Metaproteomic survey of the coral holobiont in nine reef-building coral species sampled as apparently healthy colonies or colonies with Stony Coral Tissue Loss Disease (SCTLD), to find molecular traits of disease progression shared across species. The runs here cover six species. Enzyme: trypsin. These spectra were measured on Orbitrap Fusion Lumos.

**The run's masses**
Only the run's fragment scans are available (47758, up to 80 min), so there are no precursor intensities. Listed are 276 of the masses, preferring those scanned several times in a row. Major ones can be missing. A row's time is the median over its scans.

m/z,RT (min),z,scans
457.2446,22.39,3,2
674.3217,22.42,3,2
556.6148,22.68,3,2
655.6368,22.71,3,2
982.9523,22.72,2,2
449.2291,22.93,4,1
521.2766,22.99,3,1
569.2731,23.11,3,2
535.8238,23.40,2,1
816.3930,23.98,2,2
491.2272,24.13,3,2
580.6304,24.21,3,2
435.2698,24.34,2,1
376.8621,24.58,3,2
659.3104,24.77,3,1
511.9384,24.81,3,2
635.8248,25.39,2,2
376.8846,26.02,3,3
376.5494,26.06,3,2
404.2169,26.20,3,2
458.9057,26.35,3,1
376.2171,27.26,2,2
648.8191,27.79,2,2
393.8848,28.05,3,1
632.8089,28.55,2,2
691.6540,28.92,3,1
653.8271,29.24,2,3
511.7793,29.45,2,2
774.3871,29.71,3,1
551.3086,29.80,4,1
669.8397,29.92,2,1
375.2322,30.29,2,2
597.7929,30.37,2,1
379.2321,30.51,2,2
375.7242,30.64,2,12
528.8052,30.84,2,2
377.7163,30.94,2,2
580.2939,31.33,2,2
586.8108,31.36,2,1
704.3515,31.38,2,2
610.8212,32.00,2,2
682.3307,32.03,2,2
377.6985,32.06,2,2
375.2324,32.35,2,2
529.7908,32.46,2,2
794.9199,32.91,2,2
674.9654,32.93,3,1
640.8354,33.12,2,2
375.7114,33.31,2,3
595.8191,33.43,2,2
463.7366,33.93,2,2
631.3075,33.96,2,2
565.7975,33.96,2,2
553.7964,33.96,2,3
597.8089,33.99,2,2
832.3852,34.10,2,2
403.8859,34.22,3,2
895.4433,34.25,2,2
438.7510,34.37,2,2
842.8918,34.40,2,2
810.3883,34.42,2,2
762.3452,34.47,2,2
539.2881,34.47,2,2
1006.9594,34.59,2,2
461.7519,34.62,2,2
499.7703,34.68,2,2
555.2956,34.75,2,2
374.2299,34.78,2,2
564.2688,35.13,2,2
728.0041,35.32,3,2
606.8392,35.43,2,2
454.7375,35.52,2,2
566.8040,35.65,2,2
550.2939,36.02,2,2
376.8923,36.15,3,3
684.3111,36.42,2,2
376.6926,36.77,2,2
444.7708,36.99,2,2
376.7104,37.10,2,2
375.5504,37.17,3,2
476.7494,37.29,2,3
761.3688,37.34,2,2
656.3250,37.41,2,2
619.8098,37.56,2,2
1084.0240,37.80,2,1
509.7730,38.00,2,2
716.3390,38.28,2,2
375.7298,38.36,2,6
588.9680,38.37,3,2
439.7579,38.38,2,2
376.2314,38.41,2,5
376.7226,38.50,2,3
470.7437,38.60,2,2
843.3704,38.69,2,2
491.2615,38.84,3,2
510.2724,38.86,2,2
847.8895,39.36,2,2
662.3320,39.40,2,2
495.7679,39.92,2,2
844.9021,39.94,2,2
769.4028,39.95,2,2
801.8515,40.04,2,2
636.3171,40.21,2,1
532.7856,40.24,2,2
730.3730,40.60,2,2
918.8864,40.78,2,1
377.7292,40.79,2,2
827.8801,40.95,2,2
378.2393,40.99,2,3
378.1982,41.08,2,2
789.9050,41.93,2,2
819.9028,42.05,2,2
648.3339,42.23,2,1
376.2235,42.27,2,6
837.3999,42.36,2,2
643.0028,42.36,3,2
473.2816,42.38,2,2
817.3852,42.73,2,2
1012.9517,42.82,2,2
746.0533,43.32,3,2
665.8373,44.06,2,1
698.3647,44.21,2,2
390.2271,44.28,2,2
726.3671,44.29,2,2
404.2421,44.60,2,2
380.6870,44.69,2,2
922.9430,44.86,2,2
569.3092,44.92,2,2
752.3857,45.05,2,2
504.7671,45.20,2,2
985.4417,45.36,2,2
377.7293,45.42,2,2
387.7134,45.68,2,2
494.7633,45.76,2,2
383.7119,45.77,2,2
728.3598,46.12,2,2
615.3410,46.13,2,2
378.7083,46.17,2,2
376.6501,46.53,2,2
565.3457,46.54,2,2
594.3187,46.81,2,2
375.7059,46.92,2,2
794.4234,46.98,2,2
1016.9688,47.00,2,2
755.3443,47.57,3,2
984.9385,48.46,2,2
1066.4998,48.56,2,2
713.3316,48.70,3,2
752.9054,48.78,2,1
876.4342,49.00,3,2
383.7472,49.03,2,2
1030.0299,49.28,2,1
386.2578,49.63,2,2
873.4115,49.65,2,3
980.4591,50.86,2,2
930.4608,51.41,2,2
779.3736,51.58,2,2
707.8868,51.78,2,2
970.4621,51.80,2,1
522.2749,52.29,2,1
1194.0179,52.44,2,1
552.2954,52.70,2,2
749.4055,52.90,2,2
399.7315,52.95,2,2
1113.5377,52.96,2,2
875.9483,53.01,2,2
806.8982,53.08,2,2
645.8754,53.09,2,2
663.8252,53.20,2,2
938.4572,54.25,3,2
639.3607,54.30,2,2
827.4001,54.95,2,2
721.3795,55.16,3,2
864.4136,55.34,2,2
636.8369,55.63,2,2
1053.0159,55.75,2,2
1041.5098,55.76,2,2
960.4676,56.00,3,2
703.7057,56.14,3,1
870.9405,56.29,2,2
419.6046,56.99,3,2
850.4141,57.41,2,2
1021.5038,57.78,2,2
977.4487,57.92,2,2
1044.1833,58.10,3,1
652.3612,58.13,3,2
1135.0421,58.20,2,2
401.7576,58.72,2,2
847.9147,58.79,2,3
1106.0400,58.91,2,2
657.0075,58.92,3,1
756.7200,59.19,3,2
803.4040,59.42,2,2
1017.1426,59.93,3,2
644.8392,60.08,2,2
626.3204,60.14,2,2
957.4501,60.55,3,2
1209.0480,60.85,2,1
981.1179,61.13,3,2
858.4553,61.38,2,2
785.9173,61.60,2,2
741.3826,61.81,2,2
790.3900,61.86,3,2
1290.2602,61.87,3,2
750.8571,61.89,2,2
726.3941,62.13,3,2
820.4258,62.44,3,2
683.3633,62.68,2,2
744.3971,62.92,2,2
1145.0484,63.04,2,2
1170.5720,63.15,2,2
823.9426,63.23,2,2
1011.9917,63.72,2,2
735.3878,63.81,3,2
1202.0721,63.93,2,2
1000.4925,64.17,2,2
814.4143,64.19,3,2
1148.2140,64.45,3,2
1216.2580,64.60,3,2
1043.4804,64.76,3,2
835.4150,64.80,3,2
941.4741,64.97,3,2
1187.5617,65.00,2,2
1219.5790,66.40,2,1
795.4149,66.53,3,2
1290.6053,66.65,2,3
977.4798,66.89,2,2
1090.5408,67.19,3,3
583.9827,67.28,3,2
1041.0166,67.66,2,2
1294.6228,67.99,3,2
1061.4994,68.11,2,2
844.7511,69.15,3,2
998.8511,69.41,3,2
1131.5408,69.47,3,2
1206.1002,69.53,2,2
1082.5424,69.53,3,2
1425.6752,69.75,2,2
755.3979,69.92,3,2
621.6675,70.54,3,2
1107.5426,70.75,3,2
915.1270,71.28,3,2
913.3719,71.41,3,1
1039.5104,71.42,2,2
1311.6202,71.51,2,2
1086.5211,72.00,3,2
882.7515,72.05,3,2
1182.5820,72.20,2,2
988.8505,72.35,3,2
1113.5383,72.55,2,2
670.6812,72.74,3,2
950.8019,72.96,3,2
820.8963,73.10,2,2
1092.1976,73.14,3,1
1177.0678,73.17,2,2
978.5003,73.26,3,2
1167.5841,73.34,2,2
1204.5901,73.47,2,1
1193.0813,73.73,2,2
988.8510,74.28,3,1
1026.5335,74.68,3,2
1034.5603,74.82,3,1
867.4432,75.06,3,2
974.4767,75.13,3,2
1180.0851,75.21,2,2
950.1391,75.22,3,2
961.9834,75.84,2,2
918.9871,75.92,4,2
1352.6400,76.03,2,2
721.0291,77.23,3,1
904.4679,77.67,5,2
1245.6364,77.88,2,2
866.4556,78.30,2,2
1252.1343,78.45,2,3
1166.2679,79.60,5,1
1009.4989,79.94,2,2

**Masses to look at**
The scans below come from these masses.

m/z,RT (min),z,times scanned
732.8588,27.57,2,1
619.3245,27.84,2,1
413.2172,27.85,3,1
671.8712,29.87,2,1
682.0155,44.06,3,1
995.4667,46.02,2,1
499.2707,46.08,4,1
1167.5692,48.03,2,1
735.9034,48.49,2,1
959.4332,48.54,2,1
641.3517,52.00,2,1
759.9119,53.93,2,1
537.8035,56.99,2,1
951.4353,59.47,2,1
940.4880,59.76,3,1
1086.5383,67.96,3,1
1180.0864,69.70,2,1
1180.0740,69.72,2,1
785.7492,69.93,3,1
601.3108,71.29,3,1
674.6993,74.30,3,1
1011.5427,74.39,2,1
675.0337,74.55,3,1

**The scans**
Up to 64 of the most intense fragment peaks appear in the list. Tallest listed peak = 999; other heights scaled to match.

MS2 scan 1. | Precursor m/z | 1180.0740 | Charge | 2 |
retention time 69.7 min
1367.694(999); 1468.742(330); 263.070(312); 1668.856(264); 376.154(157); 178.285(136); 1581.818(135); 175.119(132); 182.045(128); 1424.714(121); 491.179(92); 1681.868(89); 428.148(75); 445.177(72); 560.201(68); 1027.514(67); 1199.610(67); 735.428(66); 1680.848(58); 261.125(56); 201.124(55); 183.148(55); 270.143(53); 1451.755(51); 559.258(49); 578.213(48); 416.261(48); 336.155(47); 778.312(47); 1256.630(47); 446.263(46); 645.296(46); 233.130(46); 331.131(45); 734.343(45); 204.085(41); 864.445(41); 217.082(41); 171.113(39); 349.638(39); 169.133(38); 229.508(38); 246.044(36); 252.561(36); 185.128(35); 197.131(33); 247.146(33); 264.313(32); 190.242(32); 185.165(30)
Fragment annotation:
mz,ion
175.119,y(1)
416.261,y(4)
864.445,y(8)
1027.514,y(9)
1199.610,y(11)
1367.694,y(13)
1468.742,y(14)
1581.818,y(15)
1668.856,y(16)
263.070,b(2)
376.154,b(3)
491.179,b(4)
578.213,b(5)
560.201,b(5)-H2O
171.113,internal AV
201.124,internal SL
233.130,internal M(ox)I-CO
261.125,internal M(ox)I
270.143,internal TPA
336.155,internal TAY
Interpretation: DM(ox)IDSLSLTPATAYETFAAVAR
How sure: 0.99

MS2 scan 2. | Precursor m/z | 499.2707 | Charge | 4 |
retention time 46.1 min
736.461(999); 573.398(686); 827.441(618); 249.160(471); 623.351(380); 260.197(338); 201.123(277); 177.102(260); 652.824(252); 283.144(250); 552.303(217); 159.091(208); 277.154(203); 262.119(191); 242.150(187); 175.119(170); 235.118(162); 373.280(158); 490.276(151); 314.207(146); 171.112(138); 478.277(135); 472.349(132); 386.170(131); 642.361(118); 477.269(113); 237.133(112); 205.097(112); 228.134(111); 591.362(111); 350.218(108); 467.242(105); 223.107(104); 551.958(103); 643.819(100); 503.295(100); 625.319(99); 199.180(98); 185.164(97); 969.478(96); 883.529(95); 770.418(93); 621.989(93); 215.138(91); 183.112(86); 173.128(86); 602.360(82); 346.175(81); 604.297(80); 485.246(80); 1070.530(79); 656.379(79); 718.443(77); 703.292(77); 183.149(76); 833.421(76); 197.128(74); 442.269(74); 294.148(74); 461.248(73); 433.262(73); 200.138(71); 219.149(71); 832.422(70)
Fragment annotation:
mz,ion
260.197,y(2)
503.295,y(4)
602.360,y(5)
832.422,y(7)
969.478,y(8)
485.246,y(8)^2
1070.530,y(9)
604.297,y(10)^2
652.824,y(11)^2
827.441,y(14)^2
551.958,y(14)^3
242.150,b(2)
478.277,b(4)
591.362,b(5)
643.819,y(11)-H2O^2
461.248,b(4)-NH3
350.218,internal VHL
159.091,imm W
Interpretation: LQVHLVPHTHDDVGWLK
How sure: 0.99

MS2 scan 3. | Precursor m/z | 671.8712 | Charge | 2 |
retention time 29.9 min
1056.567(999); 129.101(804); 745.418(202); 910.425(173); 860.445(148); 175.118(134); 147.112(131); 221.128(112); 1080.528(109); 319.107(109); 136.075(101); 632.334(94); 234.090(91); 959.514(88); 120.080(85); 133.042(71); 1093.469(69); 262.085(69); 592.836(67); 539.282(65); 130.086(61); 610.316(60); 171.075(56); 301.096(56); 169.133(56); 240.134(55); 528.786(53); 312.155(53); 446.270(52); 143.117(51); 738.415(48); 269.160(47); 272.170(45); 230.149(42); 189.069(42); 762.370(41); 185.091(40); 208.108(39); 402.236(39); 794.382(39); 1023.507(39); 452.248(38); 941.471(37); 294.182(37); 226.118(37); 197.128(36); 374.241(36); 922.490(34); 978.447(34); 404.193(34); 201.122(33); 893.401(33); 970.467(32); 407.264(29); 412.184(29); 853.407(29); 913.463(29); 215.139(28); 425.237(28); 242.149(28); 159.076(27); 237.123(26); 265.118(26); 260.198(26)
Fragment annotation:
mz,ion
175.118,y(1)
446.270,y(4)
632.334,y(6)
745.418,y(7)
860.445,y(8)
959.514,y(9)
1056.567,y(10)
528.786,y(10)^2
592.836,y(11)^2
159.076,b(2)
269.160,b(3)-H2O
312.155,internal PVD
425.237,internal PVDL
Interpretation: GTKPVDLGEGITR
How sure: 0.99

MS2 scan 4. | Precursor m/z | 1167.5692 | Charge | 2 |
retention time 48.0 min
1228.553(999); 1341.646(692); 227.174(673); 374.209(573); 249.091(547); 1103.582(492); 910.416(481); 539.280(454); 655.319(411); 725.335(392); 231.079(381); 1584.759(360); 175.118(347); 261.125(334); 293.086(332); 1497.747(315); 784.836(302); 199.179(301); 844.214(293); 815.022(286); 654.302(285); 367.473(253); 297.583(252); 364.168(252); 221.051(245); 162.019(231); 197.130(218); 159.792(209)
Fragment annotation:
mz,ion
539.280,y(5)
654.302,y(6)
725.335,y(7)
910.416,y(9)
1228.553,y(12)
1341.646,y(13)
1497.747,y(15)
1584.759,y(16)
227.174,b(2)
374.209,b(3)
199.179,a(2)
231.079,internal M(ox)T-H2O
249.091,internal M(ox)T
261.125,internal IM(ox)
Interpretation: IIM(ox)TSSTSGVLGNFGQAN(deam)YSAAK
How sure: 0.90

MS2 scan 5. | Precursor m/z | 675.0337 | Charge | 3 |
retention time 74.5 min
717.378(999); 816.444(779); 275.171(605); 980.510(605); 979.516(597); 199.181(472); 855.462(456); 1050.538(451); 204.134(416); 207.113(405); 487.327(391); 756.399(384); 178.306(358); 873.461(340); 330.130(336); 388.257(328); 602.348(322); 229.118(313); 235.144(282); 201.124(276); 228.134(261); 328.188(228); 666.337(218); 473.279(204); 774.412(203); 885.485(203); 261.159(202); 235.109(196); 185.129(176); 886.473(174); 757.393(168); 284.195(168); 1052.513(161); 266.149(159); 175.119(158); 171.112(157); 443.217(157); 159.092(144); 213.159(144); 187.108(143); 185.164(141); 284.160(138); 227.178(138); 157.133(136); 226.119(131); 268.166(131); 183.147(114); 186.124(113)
Fragment annotation:
mz,ion
204.134,y(2)
275.171,y(3)
388.257,y(4)
487.327,y(5)
602.348,y(6)
717.378,y(7)
816.444,y(8)
979.516,y(9)
1050.538,y(10)
227.178,b(2)
774.412,b(7)
873.461,b(8)
186.124,y(2)-H2O
187.108,y(2)-NH3
756.399,b(7)-H2O
855.462,b(8)-H2O
199.181,a(2)
157.133,internal LA-CO
171.112,internal LG
185.129,internal LA
185.164,internal VL-CO
201.124,internal TV
207.113,internal AY-CO
213.159,internal VL
235.109,internal AY
284.195,internal VLA
328.188,internal DVL
330.130,internal VDD
443.217,internal DDVL
Interpretation: LLEM(ox)LGTVVAYVDDVLAGK selected as M+1
How sure: 0.99

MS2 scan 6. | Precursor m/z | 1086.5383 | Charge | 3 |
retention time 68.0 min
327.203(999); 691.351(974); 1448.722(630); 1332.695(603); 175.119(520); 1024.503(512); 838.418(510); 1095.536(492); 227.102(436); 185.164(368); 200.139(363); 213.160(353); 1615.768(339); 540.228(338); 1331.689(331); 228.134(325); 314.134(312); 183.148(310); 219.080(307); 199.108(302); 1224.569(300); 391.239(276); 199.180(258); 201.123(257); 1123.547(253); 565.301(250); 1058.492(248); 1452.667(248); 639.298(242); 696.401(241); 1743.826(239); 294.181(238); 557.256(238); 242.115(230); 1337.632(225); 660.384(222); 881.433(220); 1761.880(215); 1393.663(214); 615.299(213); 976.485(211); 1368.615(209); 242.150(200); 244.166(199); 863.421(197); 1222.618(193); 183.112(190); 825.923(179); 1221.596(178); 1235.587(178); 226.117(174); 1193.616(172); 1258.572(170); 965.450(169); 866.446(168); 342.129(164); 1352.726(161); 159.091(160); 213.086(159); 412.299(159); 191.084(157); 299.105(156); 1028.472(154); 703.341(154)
Fragment annotation:
mz,ion
175.119,y(1)
691.351,y(7)
838.418,y(8)
1024.503,y(9)
1095.536,y(10)
1224.569,y(11)
1615.768,y(14)
1743.826,y(15)
213.160,b(2)
327.203,b(3)
863.421,y(15)-H2O^2
185.164,a(2)
242.115,internal PGS
159.091,imm W
Interpretation: IVNIVSGELNN(deam)AAAM(ox)KYDLEAWFPGSGAFR
How sure: 0.40
Next best: IVNIVSGELN(deam)NAAAM(ox)KYDLEAWFPGSGAFR [0.35]; IVNIVSGELNNAAAM(ox)KYDLEAWFPGSGAFR selected as M+1 [0.15]
The 1 Da shift has two readings: isotope or deamidation.

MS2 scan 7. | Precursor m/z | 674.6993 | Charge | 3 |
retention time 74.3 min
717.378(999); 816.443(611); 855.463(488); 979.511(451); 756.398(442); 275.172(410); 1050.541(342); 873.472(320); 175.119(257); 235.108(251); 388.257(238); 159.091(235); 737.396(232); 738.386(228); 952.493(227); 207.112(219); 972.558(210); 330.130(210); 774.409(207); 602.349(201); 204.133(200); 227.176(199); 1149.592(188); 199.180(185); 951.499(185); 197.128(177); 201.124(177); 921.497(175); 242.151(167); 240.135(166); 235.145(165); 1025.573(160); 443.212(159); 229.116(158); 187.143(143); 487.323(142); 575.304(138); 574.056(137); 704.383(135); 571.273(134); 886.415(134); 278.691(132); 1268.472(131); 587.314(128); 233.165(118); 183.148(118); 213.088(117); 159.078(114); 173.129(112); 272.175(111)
Fragment annotation:
mz,ion
204.133,y(2)
275.172,y(3)
388.257,y(4)
487.323,y(5)
602.349,y(6)
717.378,y(7)
816.443,y(8)
979.511,y(9)
1050.541,y(10)
1149.592,y(11)
575.304,y(11)^2
227.176,b(2)
774.409,b(7)
873.472,b(8)
972.558,b(9)
756.398,b(7)-H2O
855.463,b(8)-H2O
1025.573,b(10)-H2O
199.180,a(2)
159.078,internal GT
173.129,internal TV-CO
201.124,internal TV
207.112,internal AY-CO
235.108,internal AY
242.151,internal LAG
330.130,internal VDD
443.212,internal DDVL
Interpretation: LLEM(ox)LGTVVAYVDDVLAGK
How sure: 0.99

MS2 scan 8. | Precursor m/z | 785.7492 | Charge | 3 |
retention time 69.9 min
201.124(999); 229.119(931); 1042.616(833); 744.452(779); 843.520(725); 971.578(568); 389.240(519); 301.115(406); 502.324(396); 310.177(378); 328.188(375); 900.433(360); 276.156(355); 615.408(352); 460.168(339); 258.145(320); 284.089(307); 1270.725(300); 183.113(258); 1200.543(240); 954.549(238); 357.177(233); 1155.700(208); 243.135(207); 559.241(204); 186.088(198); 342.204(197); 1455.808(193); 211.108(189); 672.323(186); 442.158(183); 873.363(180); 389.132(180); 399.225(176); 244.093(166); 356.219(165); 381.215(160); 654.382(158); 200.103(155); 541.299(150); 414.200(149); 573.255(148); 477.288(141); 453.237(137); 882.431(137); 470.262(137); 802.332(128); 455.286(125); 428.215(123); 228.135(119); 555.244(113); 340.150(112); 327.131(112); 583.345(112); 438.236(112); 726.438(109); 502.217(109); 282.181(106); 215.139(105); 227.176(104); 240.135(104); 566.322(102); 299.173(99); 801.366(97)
Fragment annotation:
mz,ion
276.156,y(2)
389.240,y(3)
502.324,y(4)
615.408,y(5)
744.452,y(6)
843.520,y(7)
971.578,y(8)
1042.616,y(9)
1155.700,y(10)
1270.725,y(11)
1455.808,y(13)
229.119,b(2)
328.188,b(3)
399.225,b(4)
672.323,b(7)
900.433,b(9)
1200.543,b(12)
258.145,y(2)-H2O
726.438,y(6)-H2O
954.549,y(8)-NH3
477.288,y(8)-H2O^2
211.108,b(2)-H2O
310.177,b(3)-H2O
381.215,b(4)-H2O
438.236,b(5)-H2O
201.124,a(2)
186.088,internal GQ
200.103,internal AQ
215.139,internal EL-CO
227.176,internal LL
228.135,internal QV
243.135,internal EL
244.093,internal QD
299.173,internal IGQ
301.115,internal GQD
342.204,internal VEL
356.219,internal ELL
357.177,internal QDL
389.132,internal GSQ(deam)D
414.200,internal DIGQ
428.215,internal QDLA
455.286,internal VELL
470.262,internal QVEL
Interpretation: EVVAGSQ(deam)DIGQDLAQVELLIEK
How sure: 0.95

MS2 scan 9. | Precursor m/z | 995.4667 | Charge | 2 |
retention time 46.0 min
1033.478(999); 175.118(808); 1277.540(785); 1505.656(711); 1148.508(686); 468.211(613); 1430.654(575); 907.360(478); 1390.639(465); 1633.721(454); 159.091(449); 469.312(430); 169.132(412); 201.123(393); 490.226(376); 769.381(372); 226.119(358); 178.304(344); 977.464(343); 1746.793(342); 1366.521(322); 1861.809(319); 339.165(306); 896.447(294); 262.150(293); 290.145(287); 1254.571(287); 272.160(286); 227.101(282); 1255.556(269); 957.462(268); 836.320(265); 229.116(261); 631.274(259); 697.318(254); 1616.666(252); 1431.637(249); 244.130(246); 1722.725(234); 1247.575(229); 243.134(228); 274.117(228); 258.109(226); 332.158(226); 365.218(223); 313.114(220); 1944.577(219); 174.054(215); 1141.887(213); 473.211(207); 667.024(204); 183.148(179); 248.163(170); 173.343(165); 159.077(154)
Fragment annotation:
mz,ion
175.118,y(1)
1033.478,y(9)
1148.508,y(10)
1277.540,y(11)
1390.639,y(12)
1505.656,y(13)
1633.721,y(14)
1746.793,y(15)
1861.809,y(16)
244.130,b(2)
957.462,b(8)
1616.666,y(14)-NH3
226.119,b(2)-H2O
227.101,b(2)-NH3
Interpretation: KDIQDLEDSLEEEEAAR
How sure: 0.99

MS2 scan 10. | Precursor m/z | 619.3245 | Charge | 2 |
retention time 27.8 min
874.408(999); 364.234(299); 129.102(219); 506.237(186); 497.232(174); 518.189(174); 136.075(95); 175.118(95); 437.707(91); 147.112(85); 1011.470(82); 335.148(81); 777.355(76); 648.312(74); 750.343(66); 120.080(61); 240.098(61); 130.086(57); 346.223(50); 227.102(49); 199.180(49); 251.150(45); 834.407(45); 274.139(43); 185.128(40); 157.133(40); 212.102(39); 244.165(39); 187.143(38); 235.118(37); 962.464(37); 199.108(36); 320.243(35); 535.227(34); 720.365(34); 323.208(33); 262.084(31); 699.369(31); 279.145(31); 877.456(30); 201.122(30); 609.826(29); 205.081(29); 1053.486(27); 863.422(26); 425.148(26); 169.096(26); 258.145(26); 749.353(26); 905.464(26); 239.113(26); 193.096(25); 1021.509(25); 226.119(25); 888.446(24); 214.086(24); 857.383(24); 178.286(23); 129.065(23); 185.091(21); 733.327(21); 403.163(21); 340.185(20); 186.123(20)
Fragment annotation:
mz,ion
175.118,y(1)
335.148,y(2)
535.227,y(4)
648.312,y(5)
777.355,y(6)
874.408,y(7)
437.707,y(7)^2
1011.470,y(8)
506.237,y(8)^2
364.234,b(3)
857.383,y(7)-NH3
497.232,y(8)-H2O^2
346.223,b(3)-H2O
199.180,a(2)
157.133,internal IA-CO
185.128,internal IA
199.108,internal PE-CO
227.102,internal PE
235.118,internal HP
251.150,internal LH
340.185,internal PEI
Interpretation: ILHPEIAEC(cam)R
How sure: 0.99

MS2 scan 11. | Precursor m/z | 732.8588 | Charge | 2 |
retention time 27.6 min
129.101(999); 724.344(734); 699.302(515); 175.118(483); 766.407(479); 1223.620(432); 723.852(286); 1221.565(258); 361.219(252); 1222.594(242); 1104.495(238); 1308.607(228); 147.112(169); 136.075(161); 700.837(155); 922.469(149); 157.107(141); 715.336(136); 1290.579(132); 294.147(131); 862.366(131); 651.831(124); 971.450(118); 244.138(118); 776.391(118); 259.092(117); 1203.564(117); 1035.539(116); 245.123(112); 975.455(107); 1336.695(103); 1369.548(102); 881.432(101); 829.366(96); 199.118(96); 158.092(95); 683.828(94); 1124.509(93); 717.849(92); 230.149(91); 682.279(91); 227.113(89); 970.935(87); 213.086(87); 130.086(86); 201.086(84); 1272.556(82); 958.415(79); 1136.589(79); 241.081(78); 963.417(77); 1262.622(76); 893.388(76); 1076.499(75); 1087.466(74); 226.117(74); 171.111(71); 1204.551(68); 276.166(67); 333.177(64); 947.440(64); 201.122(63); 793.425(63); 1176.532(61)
Fragment annotation:
mz,ion
175.118,y(1)
361.219,y(3)
766.407,y(6)
881.432,y(7)
1124.509,y(9)
1221.565,y(10)
1308.607,y(11)
244.138,b(2)
699.302,b(6)
862.366,b(7)
975.455,b(8)
1104.495,b(9)
1203.564,b(10)
1290.579,b(11)
157.107,y(1)-H2O
158.092,y(1)-NH3
245.123,y(2)-NH3
1204.551,y(10)-NH3
227.113,b(2)-NH3
682.279,b(6)-NH3
958.415,b(8)-NH3
1087.466,b(9)-NH3
1076.499,a(9)
723.852,parent-H2O^2
724.344,parent-NH3^2
136.075,imm Y
Interpretation: RSPNEDYIEVSR
How sure: 0.99

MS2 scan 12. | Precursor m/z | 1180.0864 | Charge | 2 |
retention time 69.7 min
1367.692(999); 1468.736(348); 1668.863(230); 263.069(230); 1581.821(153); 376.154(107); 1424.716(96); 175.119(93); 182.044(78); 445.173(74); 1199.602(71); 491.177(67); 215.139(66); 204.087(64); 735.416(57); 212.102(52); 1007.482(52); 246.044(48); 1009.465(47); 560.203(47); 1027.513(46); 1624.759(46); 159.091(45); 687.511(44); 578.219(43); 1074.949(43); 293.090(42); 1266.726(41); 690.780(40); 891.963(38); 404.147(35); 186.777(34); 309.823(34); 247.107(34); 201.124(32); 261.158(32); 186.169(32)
The same precursor as scan 1 and at about the same time. The peaks in common include that scan's b(5), y(1), y(9), y(11), y(13), y(14), y(15) and y(16).
Fragment annotation:
mz,ion
175.119,y(1)
735.416,y(7)
1027.513,y(9)
1199.602,y(11)
1367.692,y(13)
1468.736,y(14)
1581.821,y(15)
1668.863,y(16)
263.069,b(2)
376.154,b(3)
491.177,b(4)
578.219,b(5)
1624.759,b(15)
560.203,b(5)-H2O
201.124,internal SL
215.139,internal LT
Interpretation: DM(ox)IDSLSLTPATAYETFAAVAR
How sure: 0.90

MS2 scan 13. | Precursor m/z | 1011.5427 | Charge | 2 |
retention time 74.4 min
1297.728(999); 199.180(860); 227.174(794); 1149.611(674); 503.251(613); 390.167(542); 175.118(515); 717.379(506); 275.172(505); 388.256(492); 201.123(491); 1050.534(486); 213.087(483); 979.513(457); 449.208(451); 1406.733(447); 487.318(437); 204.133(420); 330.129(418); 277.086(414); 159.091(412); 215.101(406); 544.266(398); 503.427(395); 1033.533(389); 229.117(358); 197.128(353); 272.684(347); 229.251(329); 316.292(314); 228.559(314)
The same neutral mass as scan 7, in a different charge state and at about the same time. The peaks in common include scan 7's y(2), y(3), y(4), y(5), y(7), y(9), y(10) and y(11).
Fragment annotation:
mz,ion
204.133,y(2)
275.172,y(3)
388.256,y(4)
487.318,y(5)
717.379,y(7)
979.513,y(9)
1050.534,y(10)
1149.611,y(11)
1406.733,y(14)
227.174,b(2)
503.251,b(4)
1033.533,y(10)-NH3
199.180,a(2)
201.123,internal TV
215.101,internal VD
277.086,internal EM(ox)
330.129,internal VDD
390.167,internal LEM(ox)
Interpretation: LLEM(ox)LGTVVAYVDDVLAGK
How sure: 0.99

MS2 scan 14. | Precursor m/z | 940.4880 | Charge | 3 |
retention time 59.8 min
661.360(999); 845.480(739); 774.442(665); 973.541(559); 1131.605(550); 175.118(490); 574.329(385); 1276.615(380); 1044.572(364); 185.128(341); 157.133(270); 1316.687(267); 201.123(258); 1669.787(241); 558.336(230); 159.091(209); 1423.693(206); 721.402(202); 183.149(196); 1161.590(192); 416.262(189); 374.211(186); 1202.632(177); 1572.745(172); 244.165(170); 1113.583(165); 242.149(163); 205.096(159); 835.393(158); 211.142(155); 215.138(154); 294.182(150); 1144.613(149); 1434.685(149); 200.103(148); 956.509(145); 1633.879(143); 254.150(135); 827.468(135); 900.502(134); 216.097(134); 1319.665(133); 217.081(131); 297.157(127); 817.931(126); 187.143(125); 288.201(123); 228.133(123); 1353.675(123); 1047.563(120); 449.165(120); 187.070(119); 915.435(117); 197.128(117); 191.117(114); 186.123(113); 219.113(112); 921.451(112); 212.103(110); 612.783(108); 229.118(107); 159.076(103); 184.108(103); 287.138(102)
Fragment annotation:
mz,ion
175.118,y(1)
288.201,y(2)
416.262,y(4)
574.329,y(6)
661.360,y(7)
774.442,y(8)
845.480,y(9)
973.541,y(10)
1044.572,y(11)
1131.605,y(12)
1202.632,y(13)
1316.687,y(14)
1353.675,y(27)^2
185.128,b(2)
827.468,y(9)-H2O
956.509,y(10)-NH3
157.133,a(2)
187.070,internal GE
191.117,internal AF-CO
200.103,internal AQ
201.123,internal SL
205.096,internal FG
216.097,internal GTG
217.081,internal SE
219.113,internal AF
228.133,internal LN
229.118,internal EV
242.149,internal GAL
449.165,internal FGED
Interpretation: LAFGEDSEVIKNSLNASAQAISGTGALR
How sure: 0.99
Apparently also in the isolation window: ASIDAFDNFDNIALAQR, 2+, precursor 940.96. Ions: b(2) 159.076, y(3) 374.211, y(5) 558.336, y(10) 1161.590, y(11) 1276.615, y(12) 1423.693

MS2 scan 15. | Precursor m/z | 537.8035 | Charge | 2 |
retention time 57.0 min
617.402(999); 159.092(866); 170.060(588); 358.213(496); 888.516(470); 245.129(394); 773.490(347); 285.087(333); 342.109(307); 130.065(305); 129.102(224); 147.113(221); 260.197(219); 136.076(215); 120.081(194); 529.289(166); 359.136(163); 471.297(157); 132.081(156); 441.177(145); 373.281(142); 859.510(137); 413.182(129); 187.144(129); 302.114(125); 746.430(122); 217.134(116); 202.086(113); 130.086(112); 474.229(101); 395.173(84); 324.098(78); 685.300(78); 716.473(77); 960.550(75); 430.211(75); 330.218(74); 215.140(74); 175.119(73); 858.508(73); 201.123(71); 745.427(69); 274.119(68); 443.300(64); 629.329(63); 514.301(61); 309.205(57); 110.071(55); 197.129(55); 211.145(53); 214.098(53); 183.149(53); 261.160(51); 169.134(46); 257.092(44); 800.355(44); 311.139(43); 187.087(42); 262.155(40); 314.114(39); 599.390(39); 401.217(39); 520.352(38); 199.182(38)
Fragment annotation:
mz,ion
147.113,y(1)
260.197,y(2)
373.281,y(3)
520.352,y(4)
617.402,y(5)
309.205,y(5)^2
716.473,y(6)
773.490,y(7)
888.516,y(8)
302.114,b(2)
359.136,b(3)
129.102,y(1)-H2O
130.086,y(1)-NH3
274.119,a(2)
529.289,parent-NH3^2
169.134,internal VP-CO
197.129,internal VP
217.134,internal PF-CO
245.129,internal PF
261.160,internal FI
358.213,internal PFI
401.217,internal GVPF
471.297,internal PFIL
120.081,imm F
159.092,imm W
Interpretation: WDGVPFILK
How sure: 0.99

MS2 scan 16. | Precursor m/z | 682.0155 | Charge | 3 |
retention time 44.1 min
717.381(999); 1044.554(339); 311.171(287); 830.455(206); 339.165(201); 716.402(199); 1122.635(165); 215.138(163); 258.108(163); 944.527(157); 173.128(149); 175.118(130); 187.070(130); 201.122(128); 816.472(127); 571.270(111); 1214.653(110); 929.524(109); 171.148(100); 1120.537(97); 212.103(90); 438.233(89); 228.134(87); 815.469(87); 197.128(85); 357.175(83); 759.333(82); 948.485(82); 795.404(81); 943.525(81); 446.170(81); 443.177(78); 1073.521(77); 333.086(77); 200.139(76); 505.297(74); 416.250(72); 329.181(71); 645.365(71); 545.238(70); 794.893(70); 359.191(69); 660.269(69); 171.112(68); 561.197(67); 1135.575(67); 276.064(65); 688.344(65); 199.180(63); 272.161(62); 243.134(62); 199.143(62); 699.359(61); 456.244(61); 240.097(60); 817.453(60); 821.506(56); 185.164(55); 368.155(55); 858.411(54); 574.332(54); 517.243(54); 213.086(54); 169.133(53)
Fragment annotation:
mz,ion
505.297,y(4)
717.381,y(6)
359.191,y(6)^2
830.455,y(7)
929.524,y(8)
1044.554,y(9)
1214.653,y(11)
794.893,y(14)^2
187.070,b(2)
258.108,b(3)
357.175,b(4)
456.244,b(5)
699.359,y(6)-H2O
240.097,b(3)-H2O
339.165,b(4)-H2O
438.233,b(5)-H2O
329.181,a(4)
228.134,internal GAV
333.086,internal DC(cam)G
443.177,internal PDET
446.170,internal DC(cam)GI
571.270,internal PDETK
Interpretation: EGAVVVDC(cam)GIN(deam)VIPDETKK
How sure: 0.99

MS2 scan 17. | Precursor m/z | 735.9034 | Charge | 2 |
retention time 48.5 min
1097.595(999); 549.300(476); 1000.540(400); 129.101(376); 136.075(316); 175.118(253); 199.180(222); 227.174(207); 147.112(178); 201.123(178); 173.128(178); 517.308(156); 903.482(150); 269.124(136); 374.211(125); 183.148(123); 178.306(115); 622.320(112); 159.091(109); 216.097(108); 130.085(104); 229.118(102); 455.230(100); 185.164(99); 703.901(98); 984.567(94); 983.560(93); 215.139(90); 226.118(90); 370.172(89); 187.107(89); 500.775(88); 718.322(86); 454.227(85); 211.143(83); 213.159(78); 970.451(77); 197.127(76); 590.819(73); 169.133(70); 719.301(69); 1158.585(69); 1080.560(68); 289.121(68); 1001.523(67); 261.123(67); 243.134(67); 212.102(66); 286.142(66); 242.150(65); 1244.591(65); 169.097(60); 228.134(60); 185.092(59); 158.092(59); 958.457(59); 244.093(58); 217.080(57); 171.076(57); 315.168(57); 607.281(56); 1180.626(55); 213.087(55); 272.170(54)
Fragment annotation:
mz,ion
175.118,y(1)
517.308,y(4)
903.482,y(8)
1000.540,y(9)
500.775,y(9)^2
1097.595,y(10)
549.300,y(10)^2
227.174,b(2)
374.211,b(3)
158.092,y(1)-NH3
1080.560,y(10)-NH3
1180.626,y(11)-CH4SO
199.180,a(2)
703.901,parent-CH4SO^2
455.230,internal IM(ox)PP
Interpretation: IIM(ox)PPSALDQLTR
How sure: 0.99

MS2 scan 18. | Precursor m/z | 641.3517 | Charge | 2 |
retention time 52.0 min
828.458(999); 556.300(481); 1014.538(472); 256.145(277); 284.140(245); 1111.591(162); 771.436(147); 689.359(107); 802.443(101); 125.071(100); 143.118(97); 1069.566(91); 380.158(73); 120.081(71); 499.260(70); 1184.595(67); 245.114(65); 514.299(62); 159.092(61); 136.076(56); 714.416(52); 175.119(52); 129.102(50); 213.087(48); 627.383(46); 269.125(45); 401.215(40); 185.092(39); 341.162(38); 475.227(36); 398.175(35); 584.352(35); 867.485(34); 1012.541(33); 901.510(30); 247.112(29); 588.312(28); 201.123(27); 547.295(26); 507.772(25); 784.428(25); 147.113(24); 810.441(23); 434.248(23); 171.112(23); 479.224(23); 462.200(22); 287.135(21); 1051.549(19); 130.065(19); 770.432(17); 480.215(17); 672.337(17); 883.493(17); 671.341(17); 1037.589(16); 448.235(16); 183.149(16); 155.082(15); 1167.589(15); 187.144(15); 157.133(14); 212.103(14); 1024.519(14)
Fragment annotation:
mz,ion
245.114,y(2)
401.215,y(3)
514.299,y(4)
627.383,y(5)
714.416,y(6)
771.436,y(7)
828.458,y(8)
1014.538,y(9)
507.772,y(9)^2
1111.591,y(10)
556.300,y(10)^2
171.112,b(2)
1037.589,b(10)
810.441,y(8)-H2O
499.260,y(9)-NH3^2
547.295,y(10)-H2O^2
143.118,a(2)
201.123,internal SL
256.145,internal PW-CO
284.140,internal PW
341.162,internal PWG
159.092,imm W
Interpretation: GIPWGGSLLRPE
How sure: 0.99

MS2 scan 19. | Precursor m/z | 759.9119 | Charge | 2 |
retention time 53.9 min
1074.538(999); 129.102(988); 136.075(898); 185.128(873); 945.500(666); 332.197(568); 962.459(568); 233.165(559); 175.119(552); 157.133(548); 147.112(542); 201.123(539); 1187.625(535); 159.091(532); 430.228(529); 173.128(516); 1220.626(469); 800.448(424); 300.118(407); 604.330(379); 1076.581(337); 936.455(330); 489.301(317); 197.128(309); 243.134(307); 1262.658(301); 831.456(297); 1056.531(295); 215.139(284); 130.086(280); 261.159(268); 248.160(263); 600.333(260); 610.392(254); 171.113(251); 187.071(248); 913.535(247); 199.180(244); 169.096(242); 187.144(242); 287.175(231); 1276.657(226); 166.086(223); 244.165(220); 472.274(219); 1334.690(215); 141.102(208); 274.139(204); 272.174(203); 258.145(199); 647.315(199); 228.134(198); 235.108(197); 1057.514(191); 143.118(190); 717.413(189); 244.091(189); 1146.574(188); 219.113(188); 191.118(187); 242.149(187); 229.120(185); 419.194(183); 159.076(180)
Fragment annotation:
mz,ion
147.112,y(1)
248.160,y(2)
489.301,y(4)
604.330,y(5)
717.413,y(6)
831.456,y(7)
945.500,y(8)
1074.538,y(9)
1187.625,y(10)
1334.690,y(11)
185.128,b(2)
332.197,b(3)
129.102,y(1)-H2O
130.086,y(1)-NH3
472.274,y(4)-NH3
1056.531,y(9)-H2O
1057.514,y(9)-NH3
157.133,a(2)
Interpretation: IAFLENNLDQLTK
How sure: 0.99

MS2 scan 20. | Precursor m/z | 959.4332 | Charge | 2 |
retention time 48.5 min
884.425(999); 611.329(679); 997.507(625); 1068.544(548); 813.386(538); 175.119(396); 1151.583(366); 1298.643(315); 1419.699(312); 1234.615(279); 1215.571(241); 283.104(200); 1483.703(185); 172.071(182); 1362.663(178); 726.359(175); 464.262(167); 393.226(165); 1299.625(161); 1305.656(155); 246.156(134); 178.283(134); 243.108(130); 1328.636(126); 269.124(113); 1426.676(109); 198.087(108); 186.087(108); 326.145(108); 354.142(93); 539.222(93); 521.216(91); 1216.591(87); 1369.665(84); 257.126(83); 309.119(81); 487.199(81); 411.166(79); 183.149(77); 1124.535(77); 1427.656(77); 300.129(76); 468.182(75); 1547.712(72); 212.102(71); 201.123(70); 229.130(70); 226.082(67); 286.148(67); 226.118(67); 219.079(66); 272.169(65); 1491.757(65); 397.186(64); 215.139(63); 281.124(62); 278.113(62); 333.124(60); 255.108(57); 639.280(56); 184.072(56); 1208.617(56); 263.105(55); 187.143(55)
Fragment annotation:
mz,ion
175.119,y(1)
246.156,y(2)
393.226,y(3)
464.262,y(4)
611.329,y(5)
726.359,y(6)
813.386,y(7)
884.425,y(8)
997.507,y(9)
1068.544,y(10)
1215.571,y(11)
172.071,b(2)
243.108,b(3)
300.129,b(4)
229.130,y(2)-NH3
1151.583,y(11)-CH4SO
1426.676,y(14)-CH4SO
1483.703,y(15)-CH4SO
226.082,b(3)-NH3
283.104,b(4)-NH3
354.142,b(5)-NH3
411.166,b(6)-NH3
468.182,b(7)-NH3
539.222,b(8)-NH3
639.280,b(9)-CH4SO
186.087,internal NA
219.079,internal AM(ox)
257.126,internal AGAG
333.124,internal GGAM(ox)
Interpretation: GNAGAGGAM(ox)M(ox)ALASDFAFAR
How sure: 0.99

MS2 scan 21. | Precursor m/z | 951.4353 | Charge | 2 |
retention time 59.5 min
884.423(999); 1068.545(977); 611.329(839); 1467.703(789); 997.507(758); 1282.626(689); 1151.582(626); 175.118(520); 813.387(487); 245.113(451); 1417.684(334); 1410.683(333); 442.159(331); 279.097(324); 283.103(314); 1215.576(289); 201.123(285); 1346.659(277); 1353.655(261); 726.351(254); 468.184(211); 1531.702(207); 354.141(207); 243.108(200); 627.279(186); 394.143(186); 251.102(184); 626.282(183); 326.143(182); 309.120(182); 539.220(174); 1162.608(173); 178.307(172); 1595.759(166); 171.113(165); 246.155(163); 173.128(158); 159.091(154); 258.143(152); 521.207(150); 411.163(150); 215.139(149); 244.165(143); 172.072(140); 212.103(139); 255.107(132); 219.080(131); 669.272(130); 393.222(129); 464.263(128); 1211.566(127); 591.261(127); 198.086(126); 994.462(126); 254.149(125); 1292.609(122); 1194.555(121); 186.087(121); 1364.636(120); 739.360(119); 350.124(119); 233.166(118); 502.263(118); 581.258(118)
Against scan 20, this peptide measures about 16.00 Da lighter. Shared peaks include scan 20's y(4), y(5), y(6), y(7), y(8), y(9), y(10) and y(11).
Fragment annotation:
mz,ion
175.118,y(1)
246.155,y(2)
393.222,y(3)
464.263,y(4)
611.329,y(5)
726.351,y(6)
813.387,y(7)
884.423,y(8)
997.507,y(9)
1068.545,y(10)
1215.576,y(11)
1531.702,y(15)
172.072,b(2)
243.108,b(3)
1151.582,y(11)-CH4SO
1282.626,y(12)-CH4SO
1353.655,y(13)-CH4SO
1410.683,y(14)-CH4SO
1467.703,y(15)-CH4SO
1595.759,y(17)-CH4SO
283.103,b(4)-NH3
354.141,b(5)-NH3
411.163,b(6)-NH3
468.184,b(7)-NH3
539.220,b(8)-NH3
669.272,b(9)-H2O
186.087,internal NA
219.080,internal M(ox)A
Interpretation: GNAGAGGAMM(ox)ALASDFAFAR
How sure: 0.98

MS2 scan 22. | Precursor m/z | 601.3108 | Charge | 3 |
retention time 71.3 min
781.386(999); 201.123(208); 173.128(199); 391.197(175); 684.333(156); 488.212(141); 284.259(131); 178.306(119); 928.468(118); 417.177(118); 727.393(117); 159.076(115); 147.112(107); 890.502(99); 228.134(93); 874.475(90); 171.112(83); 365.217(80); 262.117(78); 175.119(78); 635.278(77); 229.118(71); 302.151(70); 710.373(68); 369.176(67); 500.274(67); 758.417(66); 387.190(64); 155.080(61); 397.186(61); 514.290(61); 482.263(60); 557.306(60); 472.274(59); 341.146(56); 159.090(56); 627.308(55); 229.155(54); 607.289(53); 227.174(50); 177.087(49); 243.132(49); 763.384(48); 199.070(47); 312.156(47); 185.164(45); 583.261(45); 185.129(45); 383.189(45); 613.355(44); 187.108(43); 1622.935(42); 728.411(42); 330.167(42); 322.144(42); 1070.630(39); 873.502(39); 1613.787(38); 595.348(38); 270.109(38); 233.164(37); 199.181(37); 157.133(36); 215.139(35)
Fragment annotation:
mz,ion
147.112,y(1)
365.217,y(3)
627.308,y(5)
684.333,y(6)
781.386,y(7)
391.197,y(7)^2
171.112,b(2)
387.190,b(4)
500.274,b(5)
613.355,b(6)
727.393,b(7)
1613.787,y(14)-H2O
369.176,b(4)-H2O
482.263,b(5)-H2O
595.348,b(6)-H2O
710.373,b(7)-NH3
472.274,a(5)
155.080,internal PG
173.128,internal SI-CO
199.181,internal IL-CO
201.123,internal SI
227.174,internal IL
228.134,internal LN
262.117,internal NF
302.151,internal FPG
312.156,internal ESI-H2O
330.167,internal ESI
417.177,internal PGFD
488.212,internal PGFDA
635.278,internal PGFDAF
Interpretation: VAESILNFFPGFDAFK
How sure: 0.99

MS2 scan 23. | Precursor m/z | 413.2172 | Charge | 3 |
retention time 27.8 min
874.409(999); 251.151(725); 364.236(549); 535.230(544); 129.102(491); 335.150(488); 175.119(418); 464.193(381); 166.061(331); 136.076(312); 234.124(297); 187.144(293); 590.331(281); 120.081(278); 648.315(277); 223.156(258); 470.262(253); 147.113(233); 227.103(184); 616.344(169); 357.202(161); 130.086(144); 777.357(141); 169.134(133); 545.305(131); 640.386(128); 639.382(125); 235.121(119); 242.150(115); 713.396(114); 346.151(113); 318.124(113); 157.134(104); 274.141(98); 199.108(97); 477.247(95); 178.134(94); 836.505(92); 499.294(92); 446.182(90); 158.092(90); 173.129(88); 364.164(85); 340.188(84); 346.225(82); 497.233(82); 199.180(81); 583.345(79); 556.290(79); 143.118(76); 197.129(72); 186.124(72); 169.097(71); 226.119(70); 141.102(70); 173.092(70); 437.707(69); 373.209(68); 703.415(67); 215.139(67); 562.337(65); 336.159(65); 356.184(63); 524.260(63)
Same neutral mass as scan 10, in a different charge state and at about the same time. The peaks in common include that scan's b(3), y(1), y(2), y(4), y(5), y(6), y(7) and y(7)^2.
Fragment annotation:
mz,ion
175.119,y(1)
335.150,y(2)
464.193,y(3)
535.230,y(4)
648.315,y(5)
777.357,y(6)
874.409,y(7)
437.707,y(7)^2
364.236,b(3)
590.331,b(5)
703.415,b(6)
158.092,y(1)-NH3
318.124,y(2)-NH3
446.182,y(3)-H2O
497.233,y(8)-H2O^2
346.225,b(3)-H2O
199.180,a(2)
562.337,a(5)
199.108,internal PE-CO
223.156,internal LH-CO
227.103,internal PE
235.121,internal HP
251.151,internal LH
340.188,internal PEI
346.151,internal HPE-H2O
364.164,internal HPE
477.247,internal LHPE
Interpretation: ILHPEIAEC(cam)R
How sure: 0.95
Next best: IHLPEIAEC(cam)R [0.05]
The order of two neighbouring residues is in doubt.

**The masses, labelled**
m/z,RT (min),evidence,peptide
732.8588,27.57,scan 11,RSPNEDYIEVSR
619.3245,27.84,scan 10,ILHPEIAEC(cam)R
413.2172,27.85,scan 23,ILHPEIAEC(cam)R
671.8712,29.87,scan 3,GTKPVDLGEGITR
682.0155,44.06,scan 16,EGAVVVDC(cam)GIN(deam)VIPDETKK
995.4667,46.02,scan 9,KDIQDLEDSLEEEEAAR
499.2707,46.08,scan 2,LQVHLVPHTHDDVGWLK
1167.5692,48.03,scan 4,IIM(ox)TSSTSGVLGNFGQAN(deam)YSAAK
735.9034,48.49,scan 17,IIM(ox)PPSALDQLTR
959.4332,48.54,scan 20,GNAGAGGAM(ox)M(ox)ALASDFAFAR
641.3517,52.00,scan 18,GIPWGGSLLRPE
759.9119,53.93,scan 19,IAFLENNLDQLTK
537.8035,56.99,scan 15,WDGVPFILK
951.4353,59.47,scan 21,GNAGAGGAMM(ox)ALASDFAFAR
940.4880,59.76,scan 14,LAFGEDSEVIKNSLNASAQAISGTGALR
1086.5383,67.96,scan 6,IVNIVSGELNN(deam)AAAM(ox)KYDLEAWFPGSGAFR (uncertain)
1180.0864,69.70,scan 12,DM(ox)IDSLSLTPATAYETFAAVAR
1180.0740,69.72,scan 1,DM(ox)IDSLSLTPATAYETFAAVAR
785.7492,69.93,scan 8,EVVAGSQ(deam)DIGQDLAQVELLIEK
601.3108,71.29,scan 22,VAESILNFFPGFDAFK
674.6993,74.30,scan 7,LLEM(ox)LGTVVAYVDDVLAGK
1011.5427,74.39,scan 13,LLEM(ox)LGTVVAYVDDVLAGK
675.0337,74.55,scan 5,LLEM(ox)LGTVVAYVDDVLAGK selected as M+1